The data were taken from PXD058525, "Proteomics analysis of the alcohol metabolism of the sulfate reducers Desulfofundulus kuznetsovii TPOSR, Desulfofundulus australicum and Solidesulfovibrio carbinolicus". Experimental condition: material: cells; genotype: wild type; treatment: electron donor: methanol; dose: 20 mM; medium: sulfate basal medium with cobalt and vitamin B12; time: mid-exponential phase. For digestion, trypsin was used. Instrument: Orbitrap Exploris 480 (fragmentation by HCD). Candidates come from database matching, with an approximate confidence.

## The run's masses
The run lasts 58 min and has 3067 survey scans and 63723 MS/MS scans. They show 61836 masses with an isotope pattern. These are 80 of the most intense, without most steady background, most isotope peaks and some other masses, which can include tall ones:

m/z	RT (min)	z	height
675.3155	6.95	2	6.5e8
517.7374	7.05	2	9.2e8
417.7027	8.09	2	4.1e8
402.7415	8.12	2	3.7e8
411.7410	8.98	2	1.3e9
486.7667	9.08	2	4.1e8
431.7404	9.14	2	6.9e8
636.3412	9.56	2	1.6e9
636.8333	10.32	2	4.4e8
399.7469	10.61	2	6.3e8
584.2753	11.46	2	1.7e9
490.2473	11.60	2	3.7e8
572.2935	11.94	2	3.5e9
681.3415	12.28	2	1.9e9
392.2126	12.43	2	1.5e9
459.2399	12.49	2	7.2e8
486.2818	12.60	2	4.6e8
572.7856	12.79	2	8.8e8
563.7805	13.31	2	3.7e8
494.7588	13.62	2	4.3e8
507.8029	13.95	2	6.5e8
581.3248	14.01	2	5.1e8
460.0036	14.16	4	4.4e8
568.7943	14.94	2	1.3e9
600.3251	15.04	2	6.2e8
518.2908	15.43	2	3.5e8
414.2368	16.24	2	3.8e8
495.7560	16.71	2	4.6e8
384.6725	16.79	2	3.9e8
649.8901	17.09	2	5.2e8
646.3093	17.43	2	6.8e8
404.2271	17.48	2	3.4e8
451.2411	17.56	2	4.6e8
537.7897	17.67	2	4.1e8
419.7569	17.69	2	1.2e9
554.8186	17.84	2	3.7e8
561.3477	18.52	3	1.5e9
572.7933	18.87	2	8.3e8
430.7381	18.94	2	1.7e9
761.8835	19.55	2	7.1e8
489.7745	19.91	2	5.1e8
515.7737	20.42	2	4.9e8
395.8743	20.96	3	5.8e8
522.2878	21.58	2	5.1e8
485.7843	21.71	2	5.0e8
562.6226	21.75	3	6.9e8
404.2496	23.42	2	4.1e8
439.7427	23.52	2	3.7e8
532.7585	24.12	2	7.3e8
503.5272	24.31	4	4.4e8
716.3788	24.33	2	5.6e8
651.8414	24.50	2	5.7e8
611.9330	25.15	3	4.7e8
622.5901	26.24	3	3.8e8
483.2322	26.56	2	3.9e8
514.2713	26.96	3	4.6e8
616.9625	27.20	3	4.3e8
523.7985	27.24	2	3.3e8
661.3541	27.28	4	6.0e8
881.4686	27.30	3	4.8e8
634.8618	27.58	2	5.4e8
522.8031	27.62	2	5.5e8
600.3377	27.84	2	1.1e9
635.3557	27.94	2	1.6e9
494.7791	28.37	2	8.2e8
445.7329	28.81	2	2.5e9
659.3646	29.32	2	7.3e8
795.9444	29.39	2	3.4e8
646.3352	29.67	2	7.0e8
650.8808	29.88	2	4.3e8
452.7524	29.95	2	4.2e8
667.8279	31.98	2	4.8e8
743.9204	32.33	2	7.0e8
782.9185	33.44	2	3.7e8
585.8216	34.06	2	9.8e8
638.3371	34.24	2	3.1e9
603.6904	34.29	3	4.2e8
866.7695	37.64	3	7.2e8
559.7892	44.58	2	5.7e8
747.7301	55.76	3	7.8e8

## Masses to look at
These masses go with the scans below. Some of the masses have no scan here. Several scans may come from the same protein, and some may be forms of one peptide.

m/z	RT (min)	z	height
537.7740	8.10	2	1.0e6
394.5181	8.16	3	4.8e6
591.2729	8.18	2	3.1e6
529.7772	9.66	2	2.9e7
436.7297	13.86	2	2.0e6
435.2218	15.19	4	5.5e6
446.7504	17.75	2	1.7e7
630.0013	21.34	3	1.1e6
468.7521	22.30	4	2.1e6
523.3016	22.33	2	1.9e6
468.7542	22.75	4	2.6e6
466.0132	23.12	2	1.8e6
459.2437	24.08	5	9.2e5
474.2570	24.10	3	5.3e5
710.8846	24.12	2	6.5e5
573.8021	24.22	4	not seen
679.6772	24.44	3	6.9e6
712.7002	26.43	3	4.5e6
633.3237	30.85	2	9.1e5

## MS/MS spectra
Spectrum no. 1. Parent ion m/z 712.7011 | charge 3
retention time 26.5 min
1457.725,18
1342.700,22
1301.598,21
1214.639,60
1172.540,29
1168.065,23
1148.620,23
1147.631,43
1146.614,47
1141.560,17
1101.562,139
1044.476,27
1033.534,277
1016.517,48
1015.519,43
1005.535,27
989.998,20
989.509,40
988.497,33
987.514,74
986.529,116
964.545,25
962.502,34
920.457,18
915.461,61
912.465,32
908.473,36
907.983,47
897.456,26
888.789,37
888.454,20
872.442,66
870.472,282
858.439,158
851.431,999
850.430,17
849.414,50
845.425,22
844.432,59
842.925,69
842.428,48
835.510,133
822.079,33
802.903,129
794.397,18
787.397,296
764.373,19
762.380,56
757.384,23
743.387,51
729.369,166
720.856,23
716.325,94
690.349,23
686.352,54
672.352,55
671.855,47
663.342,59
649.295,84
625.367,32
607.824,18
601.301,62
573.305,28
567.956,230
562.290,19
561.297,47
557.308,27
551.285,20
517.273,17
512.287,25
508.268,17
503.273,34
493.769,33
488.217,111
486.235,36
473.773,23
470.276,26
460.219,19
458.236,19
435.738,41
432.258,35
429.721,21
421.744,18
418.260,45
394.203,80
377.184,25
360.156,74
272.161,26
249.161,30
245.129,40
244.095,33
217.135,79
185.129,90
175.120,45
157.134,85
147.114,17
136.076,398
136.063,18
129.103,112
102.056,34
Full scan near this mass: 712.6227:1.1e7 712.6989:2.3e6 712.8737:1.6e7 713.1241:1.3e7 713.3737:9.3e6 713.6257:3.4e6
ID: VRVDSWEDGQEPILHVEK
Confidence: 0.90
Source protein: Acyl-CoA dehydrogenase (C3Y92_01775, A0A4P6HGH3, Solidesulfovibrio carbinolicus)
Explained peaks: 102.056 = imm. E | 129.103 = y1-18 | 147.114 = y1 | 418.260 = y7^2 | 470.276 = b4 | 473.773 = y8-18^2 | 512.287 = y4 | 557.308 = b5 | 625.367 = y5 | 743.387 = b6 | 835.510 = y7 | 844.432 = a7 | 872.442 = b7 | 964.545 = y8 | 1044.476 = b9 | 1172.540 = b10 | 1301.598 = b11
Likely also present: AMVSRLSATIRGM(+15.99)DLAAATGPAM(+15.99)PLDAK, 4+, precursor 712.62. Ions: 690.349 = y6 | 858.439 = y8 | 915.461 = y9 | 1016.517 = y10

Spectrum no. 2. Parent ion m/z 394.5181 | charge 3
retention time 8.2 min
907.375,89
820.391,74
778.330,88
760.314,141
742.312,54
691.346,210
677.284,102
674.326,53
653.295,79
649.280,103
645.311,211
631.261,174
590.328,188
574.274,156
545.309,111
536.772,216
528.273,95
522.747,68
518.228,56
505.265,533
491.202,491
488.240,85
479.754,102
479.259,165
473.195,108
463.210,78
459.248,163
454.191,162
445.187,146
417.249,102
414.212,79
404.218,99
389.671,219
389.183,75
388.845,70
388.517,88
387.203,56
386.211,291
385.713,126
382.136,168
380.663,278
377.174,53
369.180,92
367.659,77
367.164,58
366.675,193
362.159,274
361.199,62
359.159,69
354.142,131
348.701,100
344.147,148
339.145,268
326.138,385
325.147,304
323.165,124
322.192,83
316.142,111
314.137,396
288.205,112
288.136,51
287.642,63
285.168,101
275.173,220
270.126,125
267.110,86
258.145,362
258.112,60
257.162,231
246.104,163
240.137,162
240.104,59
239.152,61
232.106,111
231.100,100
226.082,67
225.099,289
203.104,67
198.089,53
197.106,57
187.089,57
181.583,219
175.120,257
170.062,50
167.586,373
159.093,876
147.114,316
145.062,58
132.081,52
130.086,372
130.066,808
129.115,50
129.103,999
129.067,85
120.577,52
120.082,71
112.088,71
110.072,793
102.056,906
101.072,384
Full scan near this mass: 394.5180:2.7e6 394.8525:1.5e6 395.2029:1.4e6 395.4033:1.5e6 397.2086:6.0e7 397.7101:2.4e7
ID: HSHEWTEQK
Confidence: 0.99
Source protein: Acyl-CoA dehydrogenase (C3Y92_01775, A0A4P6HGH3, Solidesulfovibrio carbinolicus)
Explained peaks: 101.072 = imm. Q | 102.056 = imm. E | 110.072 = imm. H | 129.103 = y1-18 | 130.086 = y1-17 | 147.114 = y1 | 159.093 = imm. W | 181.583 = b3^2 | 197.106 = a2 | 203.104 = TE-28 internal | 225.099 = b2 | 231.100 = TE internal | 246.104 = b4^2 | 257.162 = y2-18 | 258.112 = EQ internal | 258.145 = y2-17 | 267.110 = HE internal | 270.126 = WT-18 internal | 275.173 = y2 | 288.136 = WT internal | 339.145 = b5^2 | 344.147 = b3-18 | 354.142 = SHE internal | 359.159 = TEQ internal | 362.159 = b3 | 380.663 = b6-18^2 | 388.517 = prec-18^3 | 388.845 = prec-17^3 | 389.183 = prec-17^3 13C | 389.671 = b6^2 | 404.218 = y3 | 445.187 = b7-18^2 | 454.191 = b7^2 | 463.210 = a4 | 473.195 = b4-18 | 488.240 = y4-17 | 491.202 = b4 | 505.265 = y4 | 522.747 = y8^2 | 674.326 = y5-17 | 677.284 = b5 | 691.346 = y5 | 760.314 = b6-18 | 778.330 = b6 | 820.391 = y6 | 907.375 = b7

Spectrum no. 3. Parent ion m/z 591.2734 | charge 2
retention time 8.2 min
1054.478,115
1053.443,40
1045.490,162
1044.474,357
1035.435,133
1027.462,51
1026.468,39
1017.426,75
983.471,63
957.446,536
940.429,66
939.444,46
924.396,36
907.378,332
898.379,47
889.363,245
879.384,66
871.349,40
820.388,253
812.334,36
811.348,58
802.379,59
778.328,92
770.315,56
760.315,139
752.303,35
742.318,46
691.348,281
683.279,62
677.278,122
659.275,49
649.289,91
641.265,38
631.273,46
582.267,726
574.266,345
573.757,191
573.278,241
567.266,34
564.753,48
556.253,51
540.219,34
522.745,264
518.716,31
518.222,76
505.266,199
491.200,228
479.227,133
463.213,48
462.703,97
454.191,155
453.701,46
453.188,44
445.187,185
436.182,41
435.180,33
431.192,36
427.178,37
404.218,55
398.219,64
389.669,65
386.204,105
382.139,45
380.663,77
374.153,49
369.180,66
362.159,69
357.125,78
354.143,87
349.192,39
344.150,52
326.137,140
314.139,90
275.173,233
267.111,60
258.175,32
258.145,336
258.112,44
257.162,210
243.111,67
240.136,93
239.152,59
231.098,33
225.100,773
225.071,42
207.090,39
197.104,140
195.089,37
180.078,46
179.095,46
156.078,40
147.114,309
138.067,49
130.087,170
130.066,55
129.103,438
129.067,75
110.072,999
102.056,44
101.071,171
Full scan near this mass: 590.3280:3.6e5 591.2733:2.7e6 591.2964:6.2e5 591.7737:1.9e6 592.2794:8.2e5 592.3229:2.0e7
Same neutral mass as scan 2, in a different charge state and at about the same time. Recurring here: scan 2's b7^2, y1, y2, y3, y4, y5, y6 and y8^2.
ID: HSHEWTEQK
Confidence: 0.99
Source protein: Acyl-CoA dehydrogenase (C3Y92_01775, A0A4P6HGH3, Solidesulfovibrio carbinolicus)
Explained peaks: 101.071 = imm. Q | 102.056 = imm. E | 110.072 = imm. H | 129.103 = y1-18 | 130.087 = y1-17 | 147.114 = y1 | 197.104 = a2 | 207.090 = b2-18 | 225.100 = b2 | 231.098 = TE internal | 257.162 = y2-18 | 258.112 = EQ internal | 258.145 = y2-17 | 267.111 = HE internal | 275.173 = y2 | 344.150 = b3-18 | 354.143 = SHE internal | 362.159 = b3 | 380.663 = b6-18^2 | 386.204 = y3-18 | 389.669 = b6^2 | 404.218 = y3 | 435.180 = HEW-18 internal | 445.187 = b7-18^2 | 453.188 = HEW internal | 454.191 = b7^2 | 479.227 = y7^2 | 491.200 = b4 | 505.266 = y4 | 518.222 = b8^2 | 522.745 = y8^2 | 540.219 = SHEW internal | 582.267 = prec-18^2 | 649.289 = a5 | 659.275 = b5-18 | 677.278 = b5 | 691.348 = y5 | 760.315 = b6-18 | 778.328 = b6 | 802.379 = y6-18 | 820.388 = y6 | 879.384 = a7 | 889.363 = b7-18 | 907.378 = b7 | 939.444 = y7-18 | 940.429 = y7-17 | 957.446 = y7 | 1017.426 = b8-18 | 1026.468 = y8-18 | 1027.462 = y8-17 | 1035.435 = b8 | 1044.474 = y8

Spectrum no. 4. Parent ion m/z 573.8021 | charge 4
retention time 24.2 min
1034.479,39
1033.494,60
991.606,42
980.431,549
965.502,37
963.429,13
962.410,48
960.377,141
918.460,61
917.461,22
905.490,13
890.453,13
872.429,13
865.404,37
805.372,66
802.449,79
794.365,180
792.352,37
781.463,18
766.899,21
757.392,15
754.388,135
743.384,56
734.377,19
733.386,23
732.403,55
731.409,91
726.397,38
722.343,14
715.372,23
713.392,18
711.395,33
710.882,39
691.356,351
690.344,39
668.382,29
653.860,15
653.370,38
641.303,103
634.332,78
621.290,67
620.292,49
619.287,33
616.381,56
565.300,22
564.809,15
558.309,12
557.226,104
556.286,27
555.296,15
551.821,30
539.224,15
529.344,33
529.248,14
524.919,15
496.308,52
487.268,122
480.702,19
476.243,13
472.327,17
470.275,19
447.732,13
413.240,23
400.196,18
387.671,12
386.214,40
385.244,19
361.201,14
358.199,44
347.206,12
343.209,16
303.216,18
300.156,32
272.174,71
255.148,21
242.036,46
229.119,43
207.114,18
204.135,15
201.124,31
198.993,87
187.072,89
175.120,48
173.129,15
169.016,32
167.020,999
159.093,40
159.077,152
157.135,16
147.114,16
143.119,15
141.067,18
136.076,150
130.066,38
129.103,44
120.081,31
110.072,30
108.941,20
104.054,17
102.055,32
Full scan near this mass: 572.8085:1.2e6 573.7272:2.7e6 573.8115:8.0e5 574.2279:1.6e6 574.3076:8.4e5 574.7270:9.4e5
Relative to scan 1, this peptide measures about 156.10 Da heavier. The peaks in common include that scan's b4, b6 and b7. Shifted by that mass, divided by the ion's charge: scan 1's y1 to 303.216 (y2 here), y4 to 668.382 (y5 here), y5 to 781.463 (y6 here), y7 to 991.606 (y8 here), y7^2 to 496.308 (y8^2 here).
ID: VRVDSWEDGQEPILHVEKR
Confidence: 0.90
Source protein: Acyl-CoA dehydrogenase (C3Y92_01775, A0A4P6HGH3, Solidesulfovibrio carbinolicus)
Explained peaks: 102.055 = imm. E | 110.072 = imm. H | 159.093 = imm. W | 175.120 = y1 | 303.216 = y2 | 470.275 = b4 | 496.308 = y8^2 | 551.821 = y9-18^2 | 653.370 = y11^2 | 668.382 = y5 | 710.882 = y12^2 | 743.384 = b6 | 766.899 = y13-17^2 | 781.463 = y6 | 872.429 = b7 | 991.606 = y8

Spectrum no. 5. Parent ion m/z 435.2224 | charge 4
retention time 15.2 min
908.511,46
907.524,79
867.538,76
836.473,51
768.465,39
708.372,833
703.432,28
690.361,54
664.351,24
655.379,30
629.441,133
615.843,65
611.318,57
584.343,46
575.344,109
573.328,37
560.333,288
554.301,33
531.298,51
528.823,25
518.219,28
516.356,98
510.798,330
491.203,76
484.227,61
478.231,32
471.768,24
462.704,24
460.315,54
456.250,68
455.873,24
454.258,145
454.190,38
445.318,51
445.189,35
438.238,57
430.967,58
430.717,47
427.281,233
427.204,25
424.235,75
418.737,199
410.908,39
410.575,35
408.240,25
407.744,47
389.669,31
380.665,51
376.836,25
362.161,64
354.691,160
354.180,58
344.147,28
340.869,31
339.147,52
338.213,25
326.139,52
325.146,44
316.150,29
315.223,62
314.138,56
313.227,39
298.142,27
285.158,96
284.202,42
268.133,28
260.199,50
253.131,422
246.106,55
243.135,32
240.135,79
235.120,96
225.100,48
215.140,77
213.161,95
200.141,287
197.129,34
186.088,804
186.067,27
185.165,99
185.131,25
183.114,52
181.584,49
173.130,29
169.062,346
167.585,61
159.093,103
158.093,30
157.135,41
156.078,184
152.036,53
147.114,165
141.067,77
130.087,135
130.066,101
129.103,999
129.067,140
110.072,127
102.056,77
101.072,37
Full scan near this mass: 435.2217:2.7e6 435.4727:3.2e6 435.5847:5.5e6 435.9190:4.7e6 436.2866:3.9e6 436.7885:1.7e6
Compared with scan 2, this peptide measures about 556.33 Da heavier. Shared peaks include scan 2's b3, b3^2, b4, b4^2, b5^2, b6^2, b7^2 and y1.
ID: HSHEWTEQKDSLLK
Confidence: 0.99
Source protein: Acyl-CoA dehydrogenase (C3Y92_01775, A0A4P6HGH3, Solidesulfovibrio carbinolicus)
Explained peaks: 101.072 = imm. Q | 102.056 = imm. E | 110.072 = imm. H | 129.103 = y1-18 | 130.087 = y1-17 | 147.114 = y1 | 159.093 = imm. W | 181.584 = b3^2 | 225.100 = b2 | 246.106 = b4^2 | 260.199 = y2 | 339.147 = b5^2 | 344.147 = b3-18 | 362.161 = b3 | 380.665 = b6-18^2 | 389.669 = b6^2 | 407.744 = y7-17^2 | 430.717 = prec-18^4 | 430.967 = prec-17^4 | 445.189 = b7-18^2 | 454.190 = b7^2 | 455.873 = b11^3 | 460.315 = y4 | 471.768 = y8-18^2 | 491.203 = b4 | 518.219 = b8^2 | 531.298 = y9^2 | 575.344 = y5 | 703.432 = y6

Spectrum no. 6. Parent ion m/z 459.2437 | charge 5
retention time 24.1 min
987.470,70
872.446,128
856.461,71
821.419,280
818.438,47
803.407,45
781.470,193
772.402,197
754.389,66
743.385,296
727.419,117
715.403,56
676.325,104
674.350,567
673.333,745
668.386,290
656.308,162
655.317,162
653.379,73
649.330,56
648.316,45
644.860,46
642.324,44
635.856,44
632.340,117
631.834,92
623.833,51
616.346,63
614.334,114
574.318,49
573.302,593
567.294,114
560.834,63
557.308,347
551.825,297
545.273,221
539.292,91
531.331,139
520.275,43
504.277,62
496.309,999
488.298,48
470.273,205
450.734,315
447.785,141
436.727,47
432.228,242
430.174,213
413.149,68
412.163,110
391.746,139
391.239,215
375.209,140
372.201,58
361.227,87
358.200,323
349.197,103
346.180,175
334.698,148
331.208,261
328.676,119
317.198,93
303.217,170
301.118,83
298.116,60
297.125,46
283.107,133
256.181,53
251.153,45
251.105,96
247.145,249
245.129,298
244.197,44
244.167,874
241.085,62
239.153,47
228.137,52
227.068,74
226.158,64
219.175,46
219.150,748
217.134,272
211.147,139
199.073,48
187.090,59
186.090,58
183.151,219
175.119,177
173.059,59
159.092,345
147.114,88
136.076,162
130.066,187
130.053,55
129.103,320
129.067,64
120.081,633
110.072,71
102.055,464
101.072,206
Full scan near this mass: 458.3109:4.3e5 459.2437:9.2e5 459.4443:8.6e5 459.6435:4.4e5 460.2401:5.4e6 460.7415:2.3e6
The same neutral mass as scan 4, in a different charge state and at about the same time. Recurring here: scan 4's b6, b7, y1, y2, y5, y6, y8^2 and y11^2.
ID: VRVDSWEDGQEPILHVEKR
Confidence: 0.99
Source protein: Acyl-CoA dehydrogenase (C3Y92_01775, A0A4P6HGH3, Solidesulfovibrio carbinolicus)
Explained peaks: 101.072 = imm. Q | 102.055 = imm. E | 110.072 = imm. H | 120.081 = b2-17^2 | 159.092 = imm. W | 175.119 = y1 | 239.153 = b2-17 | 256.181 = b2 | 301.118 = DGQ internal | 303.217 = y2 | 331.208 = y8^3 | 334.698 = y5^2 | 372.201 = b6^2 | 391.239 = y6^2 | 436.727 = b7^2 | 447.785 = y7^2 | 470.273 = b4 | 496.309 = y8^2 | 531.331 = y4 | 539.292 = b5-18 | 551.825 = y9-18^2 | 557.308 = b5 | 560.834 = y9^2 | 616.346 = y10-17^2 | 644.860 = y11-17^2 | 653.379 = y11^2 | 668.386 = y5 | 743.385 = b6 | 781.470 = y6 | 872.446 = b7 | 987.470 = b8
Likely also present: FVQWDPK, 2+, precursor 460.24. Ions: 147.114 = y1 | 244.167 = y2 | 247.145 = b2 | 375.209 = b3 | 545.273 = y4 | 673.333 = y5 | 772.402 = y6

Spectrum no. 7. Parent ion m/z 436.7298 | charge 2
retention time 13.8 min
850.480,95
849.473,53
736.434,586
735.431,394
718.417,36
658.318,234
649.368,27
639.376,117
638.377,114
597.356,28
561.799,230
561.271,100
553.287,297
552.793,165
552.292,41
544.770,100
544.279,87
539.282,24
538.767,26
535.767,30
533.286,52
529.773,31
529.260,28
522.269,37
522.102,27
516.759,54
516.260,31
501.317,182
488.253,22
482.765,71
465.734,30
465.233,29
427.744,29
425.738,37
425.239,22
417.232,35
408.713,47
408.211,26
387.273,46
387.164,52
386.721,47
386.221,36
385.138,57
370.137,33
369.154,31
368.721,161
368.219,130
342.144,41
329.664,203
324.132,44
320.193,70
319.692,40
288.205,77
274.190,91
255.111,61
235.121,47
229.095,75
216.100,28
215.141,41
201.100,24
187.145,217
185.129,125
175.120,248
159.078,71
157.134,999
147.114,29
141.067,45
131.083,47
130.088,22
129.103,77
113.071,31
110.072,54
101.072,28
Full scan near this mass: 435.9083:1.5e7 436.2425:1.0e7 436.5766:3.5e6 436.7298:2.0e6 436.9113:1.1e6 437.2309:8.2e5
ID: TLPGDDVR
Confidence: 0.85
Source protein: Acyl-CoA dehydrogenase (C3Y92_01775, A0A4P6HGH3, Solidesulfovibrio carbinolicus)
Explained peaks: 175.120 = y1 | 187.145 = a2 | 215.141 = b2 | 274.190 = y2 | 329.664 = y6^2 | 561.271 = y5 | 658.318 = y6
Likely also present: AIGTNNPHNVLR, 3+, precursor 435.91. Ions: 185.129 = b2 | 288.205 = y2 | 387.273 = y3 | 501.317 = y4 | 638.377 = y5 | 735.431 = y6 | 849.473 = y7

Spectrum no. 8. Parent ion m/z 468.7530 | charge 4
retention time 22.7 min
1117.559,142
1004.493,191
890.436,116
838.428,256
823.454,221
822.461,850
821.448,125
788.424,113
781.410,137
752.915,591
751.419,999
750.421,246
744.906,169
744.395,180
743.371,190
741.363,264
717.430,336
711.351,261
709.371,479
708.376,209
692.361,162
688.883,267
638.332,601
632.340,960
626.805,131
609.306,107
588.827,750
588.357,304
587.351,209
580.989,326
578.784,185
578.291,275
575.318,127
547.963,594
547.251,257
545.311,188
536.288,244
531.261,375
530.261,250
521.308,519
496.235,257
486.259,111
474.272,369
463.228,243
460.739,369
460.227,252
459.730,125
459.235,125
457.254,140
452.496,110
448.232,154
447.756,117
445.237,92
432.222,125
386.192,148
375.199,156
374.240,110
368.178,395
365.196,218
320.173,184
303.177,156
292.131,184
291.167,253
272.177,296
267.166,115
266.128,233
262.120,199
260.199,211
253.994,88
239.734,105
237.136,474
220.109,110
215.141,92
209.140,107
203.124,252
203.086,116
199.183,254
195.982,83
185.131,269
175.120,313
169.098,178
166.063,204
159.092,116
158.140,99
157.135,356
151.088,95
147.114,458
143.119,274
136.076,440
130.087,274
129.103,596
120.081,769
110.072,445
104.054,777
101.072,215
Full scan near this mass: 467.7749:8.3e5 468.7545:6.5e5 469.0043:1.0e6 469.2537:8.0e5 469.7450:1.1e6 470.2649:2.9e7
ID: MVHQLSSTRDPVFNLK
Confidence: 0.99
Source protein: Acyl-CoA dehydrogenase (C3Y92_01775, A0A4P6HGH3, Solidesulfovibrio carbinolicus)
Explained peaks: 101.072 = imm. Q | 104.054 = imm. M | 110.072 = imm. H | 120.081 = imm. F | 129.103 = y1-18 | 130.087 = y1-17 | 147.114 = y1 | 203.124 = a2 | 260.199 = y2 | 365.196 = VHQ internal | 368.178 = b3 | 374.240 = y3 | 432.222 = SSTR internal | 496.235 = b4 | 521.308 = y4 | 545.311 = y9^2 | 547.963 = y14^3 | 578.291 = b10^2 | 580.989 = y15^3 | 588.827 = y10^2 | 626.805 = b11^2 | 632.340 = y11^2 | 688.883 = y12^2 | 717.430 = y6 | 741.363 = b13-17^2 | 744.395 = y13-17^2 | 752.915 = y13^2 | 821.448 = y14^2
Likely also present: IAYLVAER, 2+, precursor 467.78. Ions: 175.120 = y1 | 185.131 = b2 | 375.199 = y3 | 474.272 = y4 | 587.351 = y5 | 750.421 = y6

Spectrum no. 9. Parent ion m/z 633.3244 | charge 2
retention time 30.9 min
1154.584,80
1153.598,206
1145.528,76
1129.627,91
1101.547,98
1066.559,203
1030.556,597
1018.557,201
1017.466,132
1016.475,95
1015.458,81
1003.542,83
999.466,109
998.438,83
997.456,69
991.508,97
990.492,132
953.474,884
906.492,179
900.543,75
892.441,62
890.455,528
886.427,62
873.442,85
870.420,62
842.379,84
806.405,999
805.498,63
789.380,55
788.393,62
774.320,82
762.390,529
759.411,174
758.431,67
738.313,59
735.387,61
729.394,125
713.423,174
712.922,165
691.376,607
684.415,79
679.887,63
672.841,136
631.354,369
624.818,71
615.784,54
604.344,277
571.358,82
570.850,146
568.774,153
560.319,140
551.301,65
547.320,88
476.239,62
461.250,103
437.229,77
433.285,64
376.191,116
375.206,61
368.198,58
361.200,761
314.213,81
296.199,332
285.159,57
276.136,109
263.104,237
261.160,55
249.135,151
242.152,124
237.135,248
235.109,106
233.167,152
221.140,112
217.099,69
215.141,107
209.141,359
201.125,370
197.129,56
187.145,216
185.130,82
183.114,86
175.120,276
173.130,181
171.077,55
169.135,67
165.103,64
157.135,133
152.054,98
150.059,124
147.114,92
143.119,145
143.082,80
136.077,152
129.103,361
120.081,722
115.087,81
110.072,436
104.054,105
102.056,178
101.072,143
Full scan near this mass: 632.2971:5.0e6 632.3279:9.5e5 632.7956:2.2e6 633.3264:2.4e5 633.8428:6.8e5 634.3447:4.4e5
ID: FDLQMAVQSAR
Confidence: 0.99
Source protein: Acyl-CoA dehydrogenase (C3Y92_01775, A0A4P6HGH3, Solidesulfovibrio carbinolicus)
Explained peaks: 101.072 = imm. Q | 104.054 = imm. M | 120.081 = imm. F | 175.120 = y1 | 235.109 = a2 | 263.104 = b2 | 376.191 = b3 | 461.250 = y4 | 560.319 = y5 | 631.354 = y6 | 762.390 = y7 | 890.455 = y8 | 1003.542 = y9 | 1101.547 = y10-17

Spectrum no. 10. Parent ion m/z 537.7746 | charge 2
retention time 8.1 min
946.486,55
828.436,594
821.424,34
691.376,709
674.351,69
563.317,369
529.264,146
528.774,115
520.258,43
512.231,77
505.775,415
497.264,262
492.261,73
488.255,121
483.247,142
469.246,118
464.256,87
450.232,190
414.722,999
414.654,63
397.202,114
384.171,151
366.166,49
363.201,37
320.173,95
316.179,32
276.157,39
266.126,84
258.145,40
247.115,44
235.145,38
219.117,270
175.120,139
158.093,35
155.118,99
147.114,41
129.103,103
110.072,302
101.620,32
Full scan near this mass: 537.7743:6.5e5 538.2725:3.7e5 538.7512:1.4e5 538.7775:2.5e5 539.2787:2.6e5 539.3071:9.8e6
ID: M(+15.99)VHQLSSTR
Confidence: 0.99
Source protein: Acyl-CoA dehydrogenase (C3Y92_01775, A0A4P6HGH3, Solidesulfovibrio carbinolicus)
Explained peaks: 110.072 = imm. H | 158.093 = y1-17 | 175.120 = y1 | 219.117 = a2 | 247.115 = b2 | 266.126 = HQ internal | 320.173 = b3-64 | 363.201 = y3 | 384.171 = b3 | 414.722 = y7^2 | 450.232 = y4 | 464.256 = y8^2 | 505.775 = prec-64^2 | 512.231 = b4 | 528.774 = prec-18^2 | 529.264 = prec-17^2 | 563.317 = y5 | 674.351 = y6-17 | 691.376 = y6 | 828.436 = y7

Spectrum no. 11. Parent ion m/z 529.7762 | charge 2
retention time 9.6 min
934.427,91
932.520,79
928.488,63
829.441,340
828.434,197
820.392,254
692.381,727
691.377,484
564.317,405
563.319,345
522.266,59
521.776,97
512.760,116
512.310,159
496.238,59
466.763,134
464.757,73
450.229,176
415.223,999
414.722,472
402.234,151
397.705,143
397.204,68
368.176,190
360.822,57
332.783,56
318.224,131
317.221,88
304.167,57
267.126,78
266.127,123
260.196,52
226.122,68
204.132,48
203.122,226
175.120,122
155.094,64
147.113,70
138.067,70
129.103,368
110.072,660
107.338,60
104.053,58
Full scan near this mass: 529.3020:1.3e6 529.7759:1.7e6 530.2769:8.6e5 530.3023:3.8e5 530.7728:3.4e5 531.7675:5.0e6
Relative to scan 10, this peptide measures about 16.00 Da lighter. Shared peaks include that scan's y1, y4, y5, y6, y7 and y7^2. Moved by the same mass: scan 10's b3 to 368.176, b4 to 496.238.
ID: MVHQLSSTR
Confidence: 0.99
Source protein: Acyl-CoA dehydrogenase (C3Y92_01775, A0A4P6HGH3, Solidesulfovibrio carbinolicus)
Explained peaks: 104.053 = imm. M | 110.072 = imm. H | 175.120 = y1 | 203.122 = a2 | 368.176 = b3 | 414.722 = y7^2 | 450.229 = y4 | 496.238 = b4 | 563.319 = y5 | 691.377 = y6 | 828.434 = y7

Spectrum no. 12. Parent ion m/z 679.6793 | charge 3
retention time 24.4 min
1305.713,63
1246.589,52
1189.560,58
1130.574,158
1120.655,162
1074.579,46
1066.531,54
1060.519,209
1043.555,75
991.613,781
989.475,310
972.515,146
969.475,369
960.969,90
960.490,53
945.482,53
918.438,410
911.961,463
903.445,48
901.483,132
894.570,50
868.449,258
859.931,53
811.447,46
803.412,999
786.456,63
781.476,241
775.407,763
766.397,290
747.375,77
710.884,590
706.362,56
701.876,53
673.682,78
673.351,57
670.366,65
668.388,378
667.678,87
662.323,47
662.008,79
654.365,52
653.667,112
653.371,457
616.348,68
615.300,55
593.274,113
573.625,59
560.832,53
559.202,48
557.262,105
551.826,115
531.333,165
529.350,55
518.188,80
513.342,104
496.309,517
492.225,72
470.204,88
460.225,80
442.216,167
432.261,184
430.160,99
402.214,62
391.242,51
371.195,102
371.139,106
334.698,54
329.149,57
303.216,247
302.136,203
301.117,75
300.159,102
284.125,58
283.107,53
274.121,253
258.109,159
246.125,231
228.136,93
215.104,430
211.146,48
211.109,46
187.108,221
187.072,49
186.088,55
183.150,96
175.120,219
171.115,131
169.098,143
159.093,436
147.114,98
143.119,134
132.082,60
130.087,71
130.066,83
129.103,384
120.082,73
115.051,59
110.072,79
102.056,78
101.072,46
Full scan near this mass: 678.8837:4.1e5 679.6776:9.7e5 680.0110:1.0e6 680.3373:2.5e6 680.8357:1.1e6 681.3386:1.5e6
Compared with scan 4, this peptide measures about 255.16 Da lighter. The peaks in common include that scan's y1, y2, y5, y6, y8, y8^2, y11^2 and y12^2.
ID: VDSWEDGQEPILHVEKR
Confidence: 0.99
Source protein: Acyl-CoA dehydrogenase (C3Y92_01775, A0A4P6HGH3, Solidesulfovibrio carbinolicus)
Explained peaks: 101.072 = imm. Q | 102.056 = imm. E | 110.072 = imm. H | 159.093 = imm. W | 175.120 = y1 | 183.150 = PI-28 internal | 186.088 = GQ internal | 187.108 = a2 | 211.146 = PI internal | 215.104 = b2 | 246.125 = SW-28 internal | 258.109 = QE internal | 274.121 = SW internal | 284.125 = b3-18 | 301.117 = DGQ internal | 302.136 = b3 | 303.216 = y2 | 334.698 = y5^2 | 391.242 = y6^2 | 430.160 = EDGQ internal | 432.261 = y3 | 470.204 = b4-18 | 496.309 = y8^2 | 518.188 = DSWE internal | 531.333 = y4 | 551.826 = y9-18^2 | 560.832 = y9^2 | 616.348 = y10-17^2 | 653.371 = y11^2 | 668.388 = y5 | 673.682 = prec-18^3 | 701.876 = y12-18^2 | 710.884 = y12^2 | 766.397 = y13-18^2 | 775.407 = y13^2 | 781.476 = y6 | 859.931 = y14-17^2 | 868.449 = y14^2 | 903.445 = y15-17^2 | 911.961 = y15^2 | 960.969 = y16-17^2 | 969.475 = y16^2 | 991.613 = y8 | 1120.655 = y9
Likely also present: LGEAADPITGEMR, 2+, precursor 680.34. Ions: 171.115 = b2 | 300.159 = b3 | 371.195 = b4 | 492.225 = y4 | 557.262 = b6 | 593.274 = y5 | 706.362 = y6 | 803.412 = y7 | 918.438 = y8 | 989.475 = y9 | 1060.519 = y10 | 1189.560 = y11 | 1246.589 = y12

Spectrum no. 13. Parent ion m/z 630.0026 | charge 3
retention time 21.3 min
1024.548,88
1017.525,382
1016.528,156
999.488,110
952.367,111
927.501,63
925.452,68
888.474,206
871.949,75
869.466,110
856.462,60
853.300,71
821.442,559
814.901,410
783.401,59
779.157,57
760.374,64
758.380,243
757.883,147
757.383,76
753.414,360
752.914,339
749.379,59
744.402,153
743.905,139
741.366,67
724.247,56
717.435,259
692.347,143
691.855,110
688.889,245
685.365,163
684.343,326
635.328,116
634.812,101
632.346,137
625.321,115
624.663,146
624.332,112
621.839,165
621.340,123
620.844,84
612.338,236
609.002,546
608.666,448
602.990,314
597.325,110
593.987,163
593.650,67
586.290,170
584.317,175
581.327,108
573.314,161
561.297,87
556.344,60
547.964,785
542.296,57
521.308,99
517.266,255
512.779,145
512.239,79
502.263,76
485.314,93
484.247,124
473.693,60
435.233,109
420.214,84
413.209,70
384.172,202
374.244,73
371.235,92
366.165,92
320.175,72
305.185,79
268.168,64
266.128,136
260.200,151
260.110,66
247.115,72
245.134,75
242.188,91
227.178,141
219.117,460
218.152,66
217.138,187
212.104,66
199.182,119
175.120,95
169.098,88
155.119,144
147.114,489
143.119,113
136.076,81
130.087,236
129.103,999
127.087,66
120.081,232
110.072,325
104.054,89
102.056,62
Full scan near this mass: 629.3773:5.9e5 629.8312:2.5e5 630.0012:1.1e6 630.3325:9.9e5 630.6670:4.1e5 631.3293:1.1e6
Relative to scan 8, the neutral mass is about 16.00 Da heavier. Recurring here: scan 8's y3, y4, y6, y11^2, y12^2, y13^2, y14^2 and y14^3. Moved by the same mass, divided by the ion's charge: scan 8's b3 to 384.172, b4 to 512.239, b10^2 to 586.290, b11^2 to 634.812.
ID: M(+15.99)VHQLSSTRDPVFNLK
Confidence: 0.99
Source protein: Acyl-CoA dehydrogenase (C3Y92_01775, A0A4P6HGH3, Solidesulfovibrio carbinolicus)
Explained peaks: 104.054 = imm. M | 110.072 = imm. H | 120.081 = imm. F | 129.103 = y1-18 | 130.087 = y1-17 | 147.114 = y1 | 219.117 = a2 | 242.188 = y2-18 | 247.115 = b2 | 260.200 = y2 | 320.175 = b3-64 | 366.165 = b3-18 | 374.244 = y3 | 384.172 = b3 | 512.239 = b4 | 521.308 = y4 | 547.964 = y14^3 | 586.290 = b10^2 | 597.325 = a5 | 608.666 = prec-64^3 | 609.002 = prec-64^3 13C | 624.332 = prec-17^3 | 624.663 = prec-17^3 13C | 625.321 = b5 | 632.346 = y11^2 | 634.812 = b11^2 | 684.343 = b12^2 | 688.889 = y12^2 | 717.435 = y6 | 743.905 = y13-18^2 | 744.402 = y13-17^2 | 749.379 = b13-17^2 | 752.914 = y13^2 | 753.414 = y13^2 13C | 757.883 = b13^2 | 758.380 = b13^2 13C | 814.901 = b14^2 | 821.442 = y14^2

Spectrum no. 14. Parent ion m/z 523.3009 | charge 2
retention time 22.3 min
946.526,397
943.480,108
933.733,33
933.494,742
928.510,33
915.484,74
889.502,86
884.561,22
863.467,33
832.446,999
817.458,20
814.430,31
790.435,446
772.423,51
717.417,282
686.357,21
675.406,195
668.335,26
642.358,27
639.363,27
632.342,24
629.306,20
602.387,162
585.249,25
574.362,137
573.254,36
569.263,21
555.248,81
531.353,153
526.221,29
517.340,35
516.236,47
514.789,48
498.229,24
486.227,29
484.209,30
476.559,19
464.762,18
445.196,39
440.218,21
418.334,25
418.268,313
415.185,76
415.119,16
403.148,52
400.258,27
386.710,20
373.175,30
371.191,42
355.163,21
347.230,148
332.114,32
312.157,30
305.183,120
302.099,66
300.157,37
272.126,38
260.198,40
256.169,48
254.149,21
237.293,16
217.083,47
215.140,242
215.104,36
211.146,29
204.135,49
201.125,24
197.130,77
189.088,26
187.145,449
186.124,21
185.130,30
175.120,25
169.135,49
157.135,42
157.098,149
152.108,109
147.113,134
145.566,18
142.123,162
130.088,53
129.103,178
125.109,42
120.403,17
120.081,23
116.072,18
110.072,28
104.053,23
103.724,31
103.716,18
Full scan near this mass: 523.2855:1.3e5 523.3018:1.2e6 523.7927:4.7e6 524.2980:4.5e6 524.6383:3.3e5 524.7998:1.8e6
ID: VGVDTGVLTGK
Confidence: 0.99
Source protein: Acyl-CoA dehydrogenase (C3Y92_01775, A0A4P6HGH3, Solidesulfovibrio carbinolicus)
Explained peaks: 129.103 = a2 | 130.088 = y1-17 | 147.113 = y1 | 157.098 = b2 | 186.124 = y2-18 | 204.135 = y2 | 256.169 = b3 | 272.126 = GVD internal | 305.183 = y3 | 371.191 = b4 | 373.175 = GVDT internal | 400.258 = y4-18 | 418.268 = y4 | 464.762 = y10-18^2 | 514.789 = prec-17^2 | 517.340 = y5 | 574.362 = y6 | 675.406 = y7 | 772.423 = y8-18 | 790.435 = y8 | 889.502 = y9 | 928.510 = y10-18 | 946.526 = y10

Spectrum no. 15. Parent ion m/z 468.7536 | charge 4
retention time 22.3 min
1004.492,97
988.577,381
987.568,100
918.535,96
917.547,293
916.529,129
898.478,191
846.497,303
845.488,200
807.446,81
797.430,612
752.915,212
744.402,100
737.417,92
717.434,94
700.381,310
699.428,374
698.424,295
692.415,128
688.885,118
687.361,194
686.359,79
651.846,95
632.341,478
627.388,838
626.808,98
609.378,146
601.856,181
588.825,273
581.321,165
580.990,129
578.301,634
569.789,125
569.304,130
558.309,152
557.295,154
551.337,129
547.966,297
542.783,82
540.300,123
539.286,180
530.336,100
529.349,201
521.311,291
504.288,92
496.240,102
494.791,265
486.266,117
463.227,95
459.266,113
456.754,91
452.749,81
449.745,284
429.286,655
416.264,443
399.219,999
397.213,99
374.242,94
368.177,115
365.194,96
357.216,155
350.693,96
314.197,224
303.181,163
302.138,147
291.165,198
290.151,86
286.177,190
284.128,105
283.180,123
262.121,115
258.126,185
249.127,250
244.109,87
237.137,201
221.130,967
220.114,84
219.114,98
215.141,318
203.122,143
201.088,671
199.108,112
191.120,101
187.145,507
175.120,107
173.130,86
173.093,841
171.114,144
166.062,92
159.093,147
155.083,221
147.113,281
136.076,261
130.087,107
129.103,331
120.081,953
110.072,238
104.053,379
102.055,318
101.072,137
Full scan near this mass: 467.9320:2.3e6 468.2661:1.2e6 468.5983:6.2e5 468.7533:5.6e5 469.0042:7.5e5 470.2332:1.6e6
The same precursor as scan 8 and at about the same time. The peaks in common include that scan's y4, y6, y10^2, y11^2, y12^2, y13^2, y14^3 and y15^3.
ID: MVHQLSSTRDPVFNLK
Confidence: 0.99
Source protein: Acyl-CoA dehydrogenase (C3Y92_01775, A0A4P6HGH3, Solidesulfovibrio carbinolicus)
Explained peaks: 101.072 = imm. Q | 104.053 = imm. M | 110.072 = imm. H | 120.081 = imm. F | 129.103 = y1-18 | 130.087 = y1-17 | 147.113 = y1 | 203.122 = a2 | 357.216 = y3-17 | 365.194 = VHQ internal | 368.177 = b3 | 374.242 = y3 | 494.791 = y8^2 | 496.240 = b4 | 504.288 = y4-17 | 521.311 = y4 | 547.966 = y14^3 | 580.990 = y15^3 | 581.321 = y15^3 13C | 588.825 = y10^2 | 626.808 = b11^2 | 632.341 = y11^2 | 688.885 = y12^2 | 717.434 = y6 | 744.402 = y13-17^2 | 752.915 = y13^2
Likely also present: AETLAAFAPTPGKK, 3+, precursor 467.93. Ions: 201.088 = b2 | 302.138 = b3 | 429.286 = y4 | 530.336 = y5 | 557.295 = b6 | 627.388 = y6 | 698.424 = y7 | 845.488 = y8 | 916.529 = y9 | 987.568 = y10

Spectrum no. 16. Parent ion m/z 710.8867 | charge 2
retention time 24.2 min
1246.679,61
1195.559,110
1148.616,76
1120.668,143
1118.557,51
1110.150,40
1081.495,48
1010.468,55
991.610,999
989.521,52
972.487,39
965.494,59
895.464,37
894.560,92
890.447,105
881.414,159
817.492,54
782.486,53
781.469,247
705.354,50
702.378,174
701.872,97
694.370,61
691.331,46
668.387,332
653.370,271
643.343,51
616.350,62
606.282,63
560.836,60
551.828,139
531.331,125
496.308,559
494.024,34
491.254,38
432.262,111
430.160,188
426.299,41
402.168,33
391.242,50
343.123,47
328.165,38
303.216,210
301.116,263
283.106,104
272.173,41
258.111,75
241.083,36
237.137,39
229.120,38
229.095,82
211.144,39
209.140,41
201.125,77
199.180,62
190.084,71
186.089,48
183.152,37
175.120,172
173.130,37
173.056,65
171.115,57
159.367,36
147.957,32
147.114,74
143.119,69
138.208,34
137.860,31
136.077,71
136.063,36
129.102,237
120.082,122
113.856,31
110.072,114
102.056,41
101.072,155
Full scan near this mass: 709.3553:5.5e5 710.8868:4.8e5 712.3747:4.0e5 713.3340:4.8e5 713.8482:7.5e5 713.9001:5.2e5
Compared with scan 12, this peptide measures about 616.26 Da lighter. The peaks in common include that scan's y5, y6, y6^2, y8, y8^2, y9, y9^2 and y11^2.
ID: DGQEPILHVEKR
Confidence: 0.99
Source protein: Acyl-CoA dehydrogenase (C3Y92_01775, A0A4P6HGH3, Solidesulfovibrio carbinolicus)
Explained peaks: 101.072 = imm. Q | 102.056 = imm. E | 110.072 = imm. H | 173.056 = b2 | 175.120 = y1 | 183.152 = PI-28 internal | 186.089 = GQ internal | 201.125 = VE-28 internal | 209.140 = HV-28 internal | 211.144 = PI internal | 229.120 = VE internal | 237.137 = HV internal | 258.111 = QE internal | 283.106 = b3-18 | 301.116 = b3 | 303.216 = y2 | 391.242 = y6^2 | 402.168 = a4 | 430.160 = b4 | 432.262 = y3 | 496.308 = y8^2 | 531.331 = y4 | 551.828 = y9-18^2 | 560.836 = y9^2 | 616.350 = y10-17^2 | 653.370 = y11^2 | 668.387 = y5 | 701.872 = prec-18^2 | 702.378 = prec-17^2 | 781.469 = y6 | 890.447 = b8 | 894.560 = y7 | 972.487 = b9-17 | 989.521 = b9 | 991.610 = y8 | 1118.557 = b10 | 1120.668 = y9

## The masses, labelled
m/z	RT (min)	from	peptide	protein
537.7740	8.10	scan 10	M(+15.99)VHQLSSTR	Acyl-CoA dehydrogenase (A0A4P6HGH3)
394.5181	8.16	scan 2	HSHEWTEQK	Acyl-CoA dehydrogenase (A0A4P6HGH3)
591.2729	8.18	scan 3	HSHEWTEQK	Acyl-CoA dehydrogenase (A0A4P6HGH3)
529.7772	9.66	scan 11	MVHQLSSTR	Acyl-CoA dehydrogenase (A0A4P6HGH3)
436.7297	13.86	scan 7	TLPGDDVR	Acyl-CoA dehydrogenase (A0A4P6HGH3)
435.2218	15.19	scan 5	HSHEWTEQKDSLLK	Acyl-CoA dehydrogenase (A0A4P6HGH3)
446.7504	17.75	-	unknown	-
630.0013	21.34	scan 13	M(+15.99)VHQLSSTRDPVFNLK	Acyl-CoA dehydrogenase (A0A4P6HGH3)
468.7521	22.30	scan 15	MVHQLSSTRDPVFNLK	Acyl-CoA dehydrogenase (A0A4P6HGH3)
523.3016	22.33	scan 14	VGVDTGVLTGK	Acyl-CoA dehydrogenase (A0A4P6HGH3)
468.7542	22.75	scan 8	MVHQLSSTRDPVFNLK	Acyl-CoA dehydrogenase (A0A4P6HGH3)
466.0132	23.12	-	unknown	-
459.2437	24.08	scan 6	VRVDSWEDGQEPILHVEKR	Acyl-CoA dehydrogenase (A0A4P6HGH3)
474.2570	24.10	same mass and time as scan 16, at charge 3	DGQEPILHVEKR	Acyl-CoA dehydrogenase (A0A4P6HGH3)
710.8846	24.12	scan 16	DGQEPILHVEKR	Acyl-CoA dehydrogenase (A0A4P6HGH3)
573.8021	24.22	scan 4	VRVDSWEDGQEPILHVEKR	Acyl-CoA dehydrogenase (A0A4P6HGH3)
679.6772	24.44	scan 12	VDSWEDGQEPILHVEKR	Acyl-CoA dehydrogenase (A0A4P6HGH3)
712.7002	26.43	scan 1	VRVDSWEDGQEPILHVEK	Acyl-CoA dehydrogenase (A0A4P6HGH3)
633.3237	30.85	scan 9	FDLQMAVQSAR	Acyl-CoA dehydrogenase (A0A4P6HGH3)

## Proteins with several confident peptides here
- Scans 1, 2, 3, 4, 5, 6, 7, 8, 9, 10, 11, 12, 13, 14, 15 and 16: 11 peptides of Acyl-CoA dehydrogenase (C3Y92_01775, A0A4P6HGH3, Solidesulfovibrio carbinolicus). These scans cover residues 6-13, 23-33, 50-63, 157-186 and 235-250 of its 682 residues.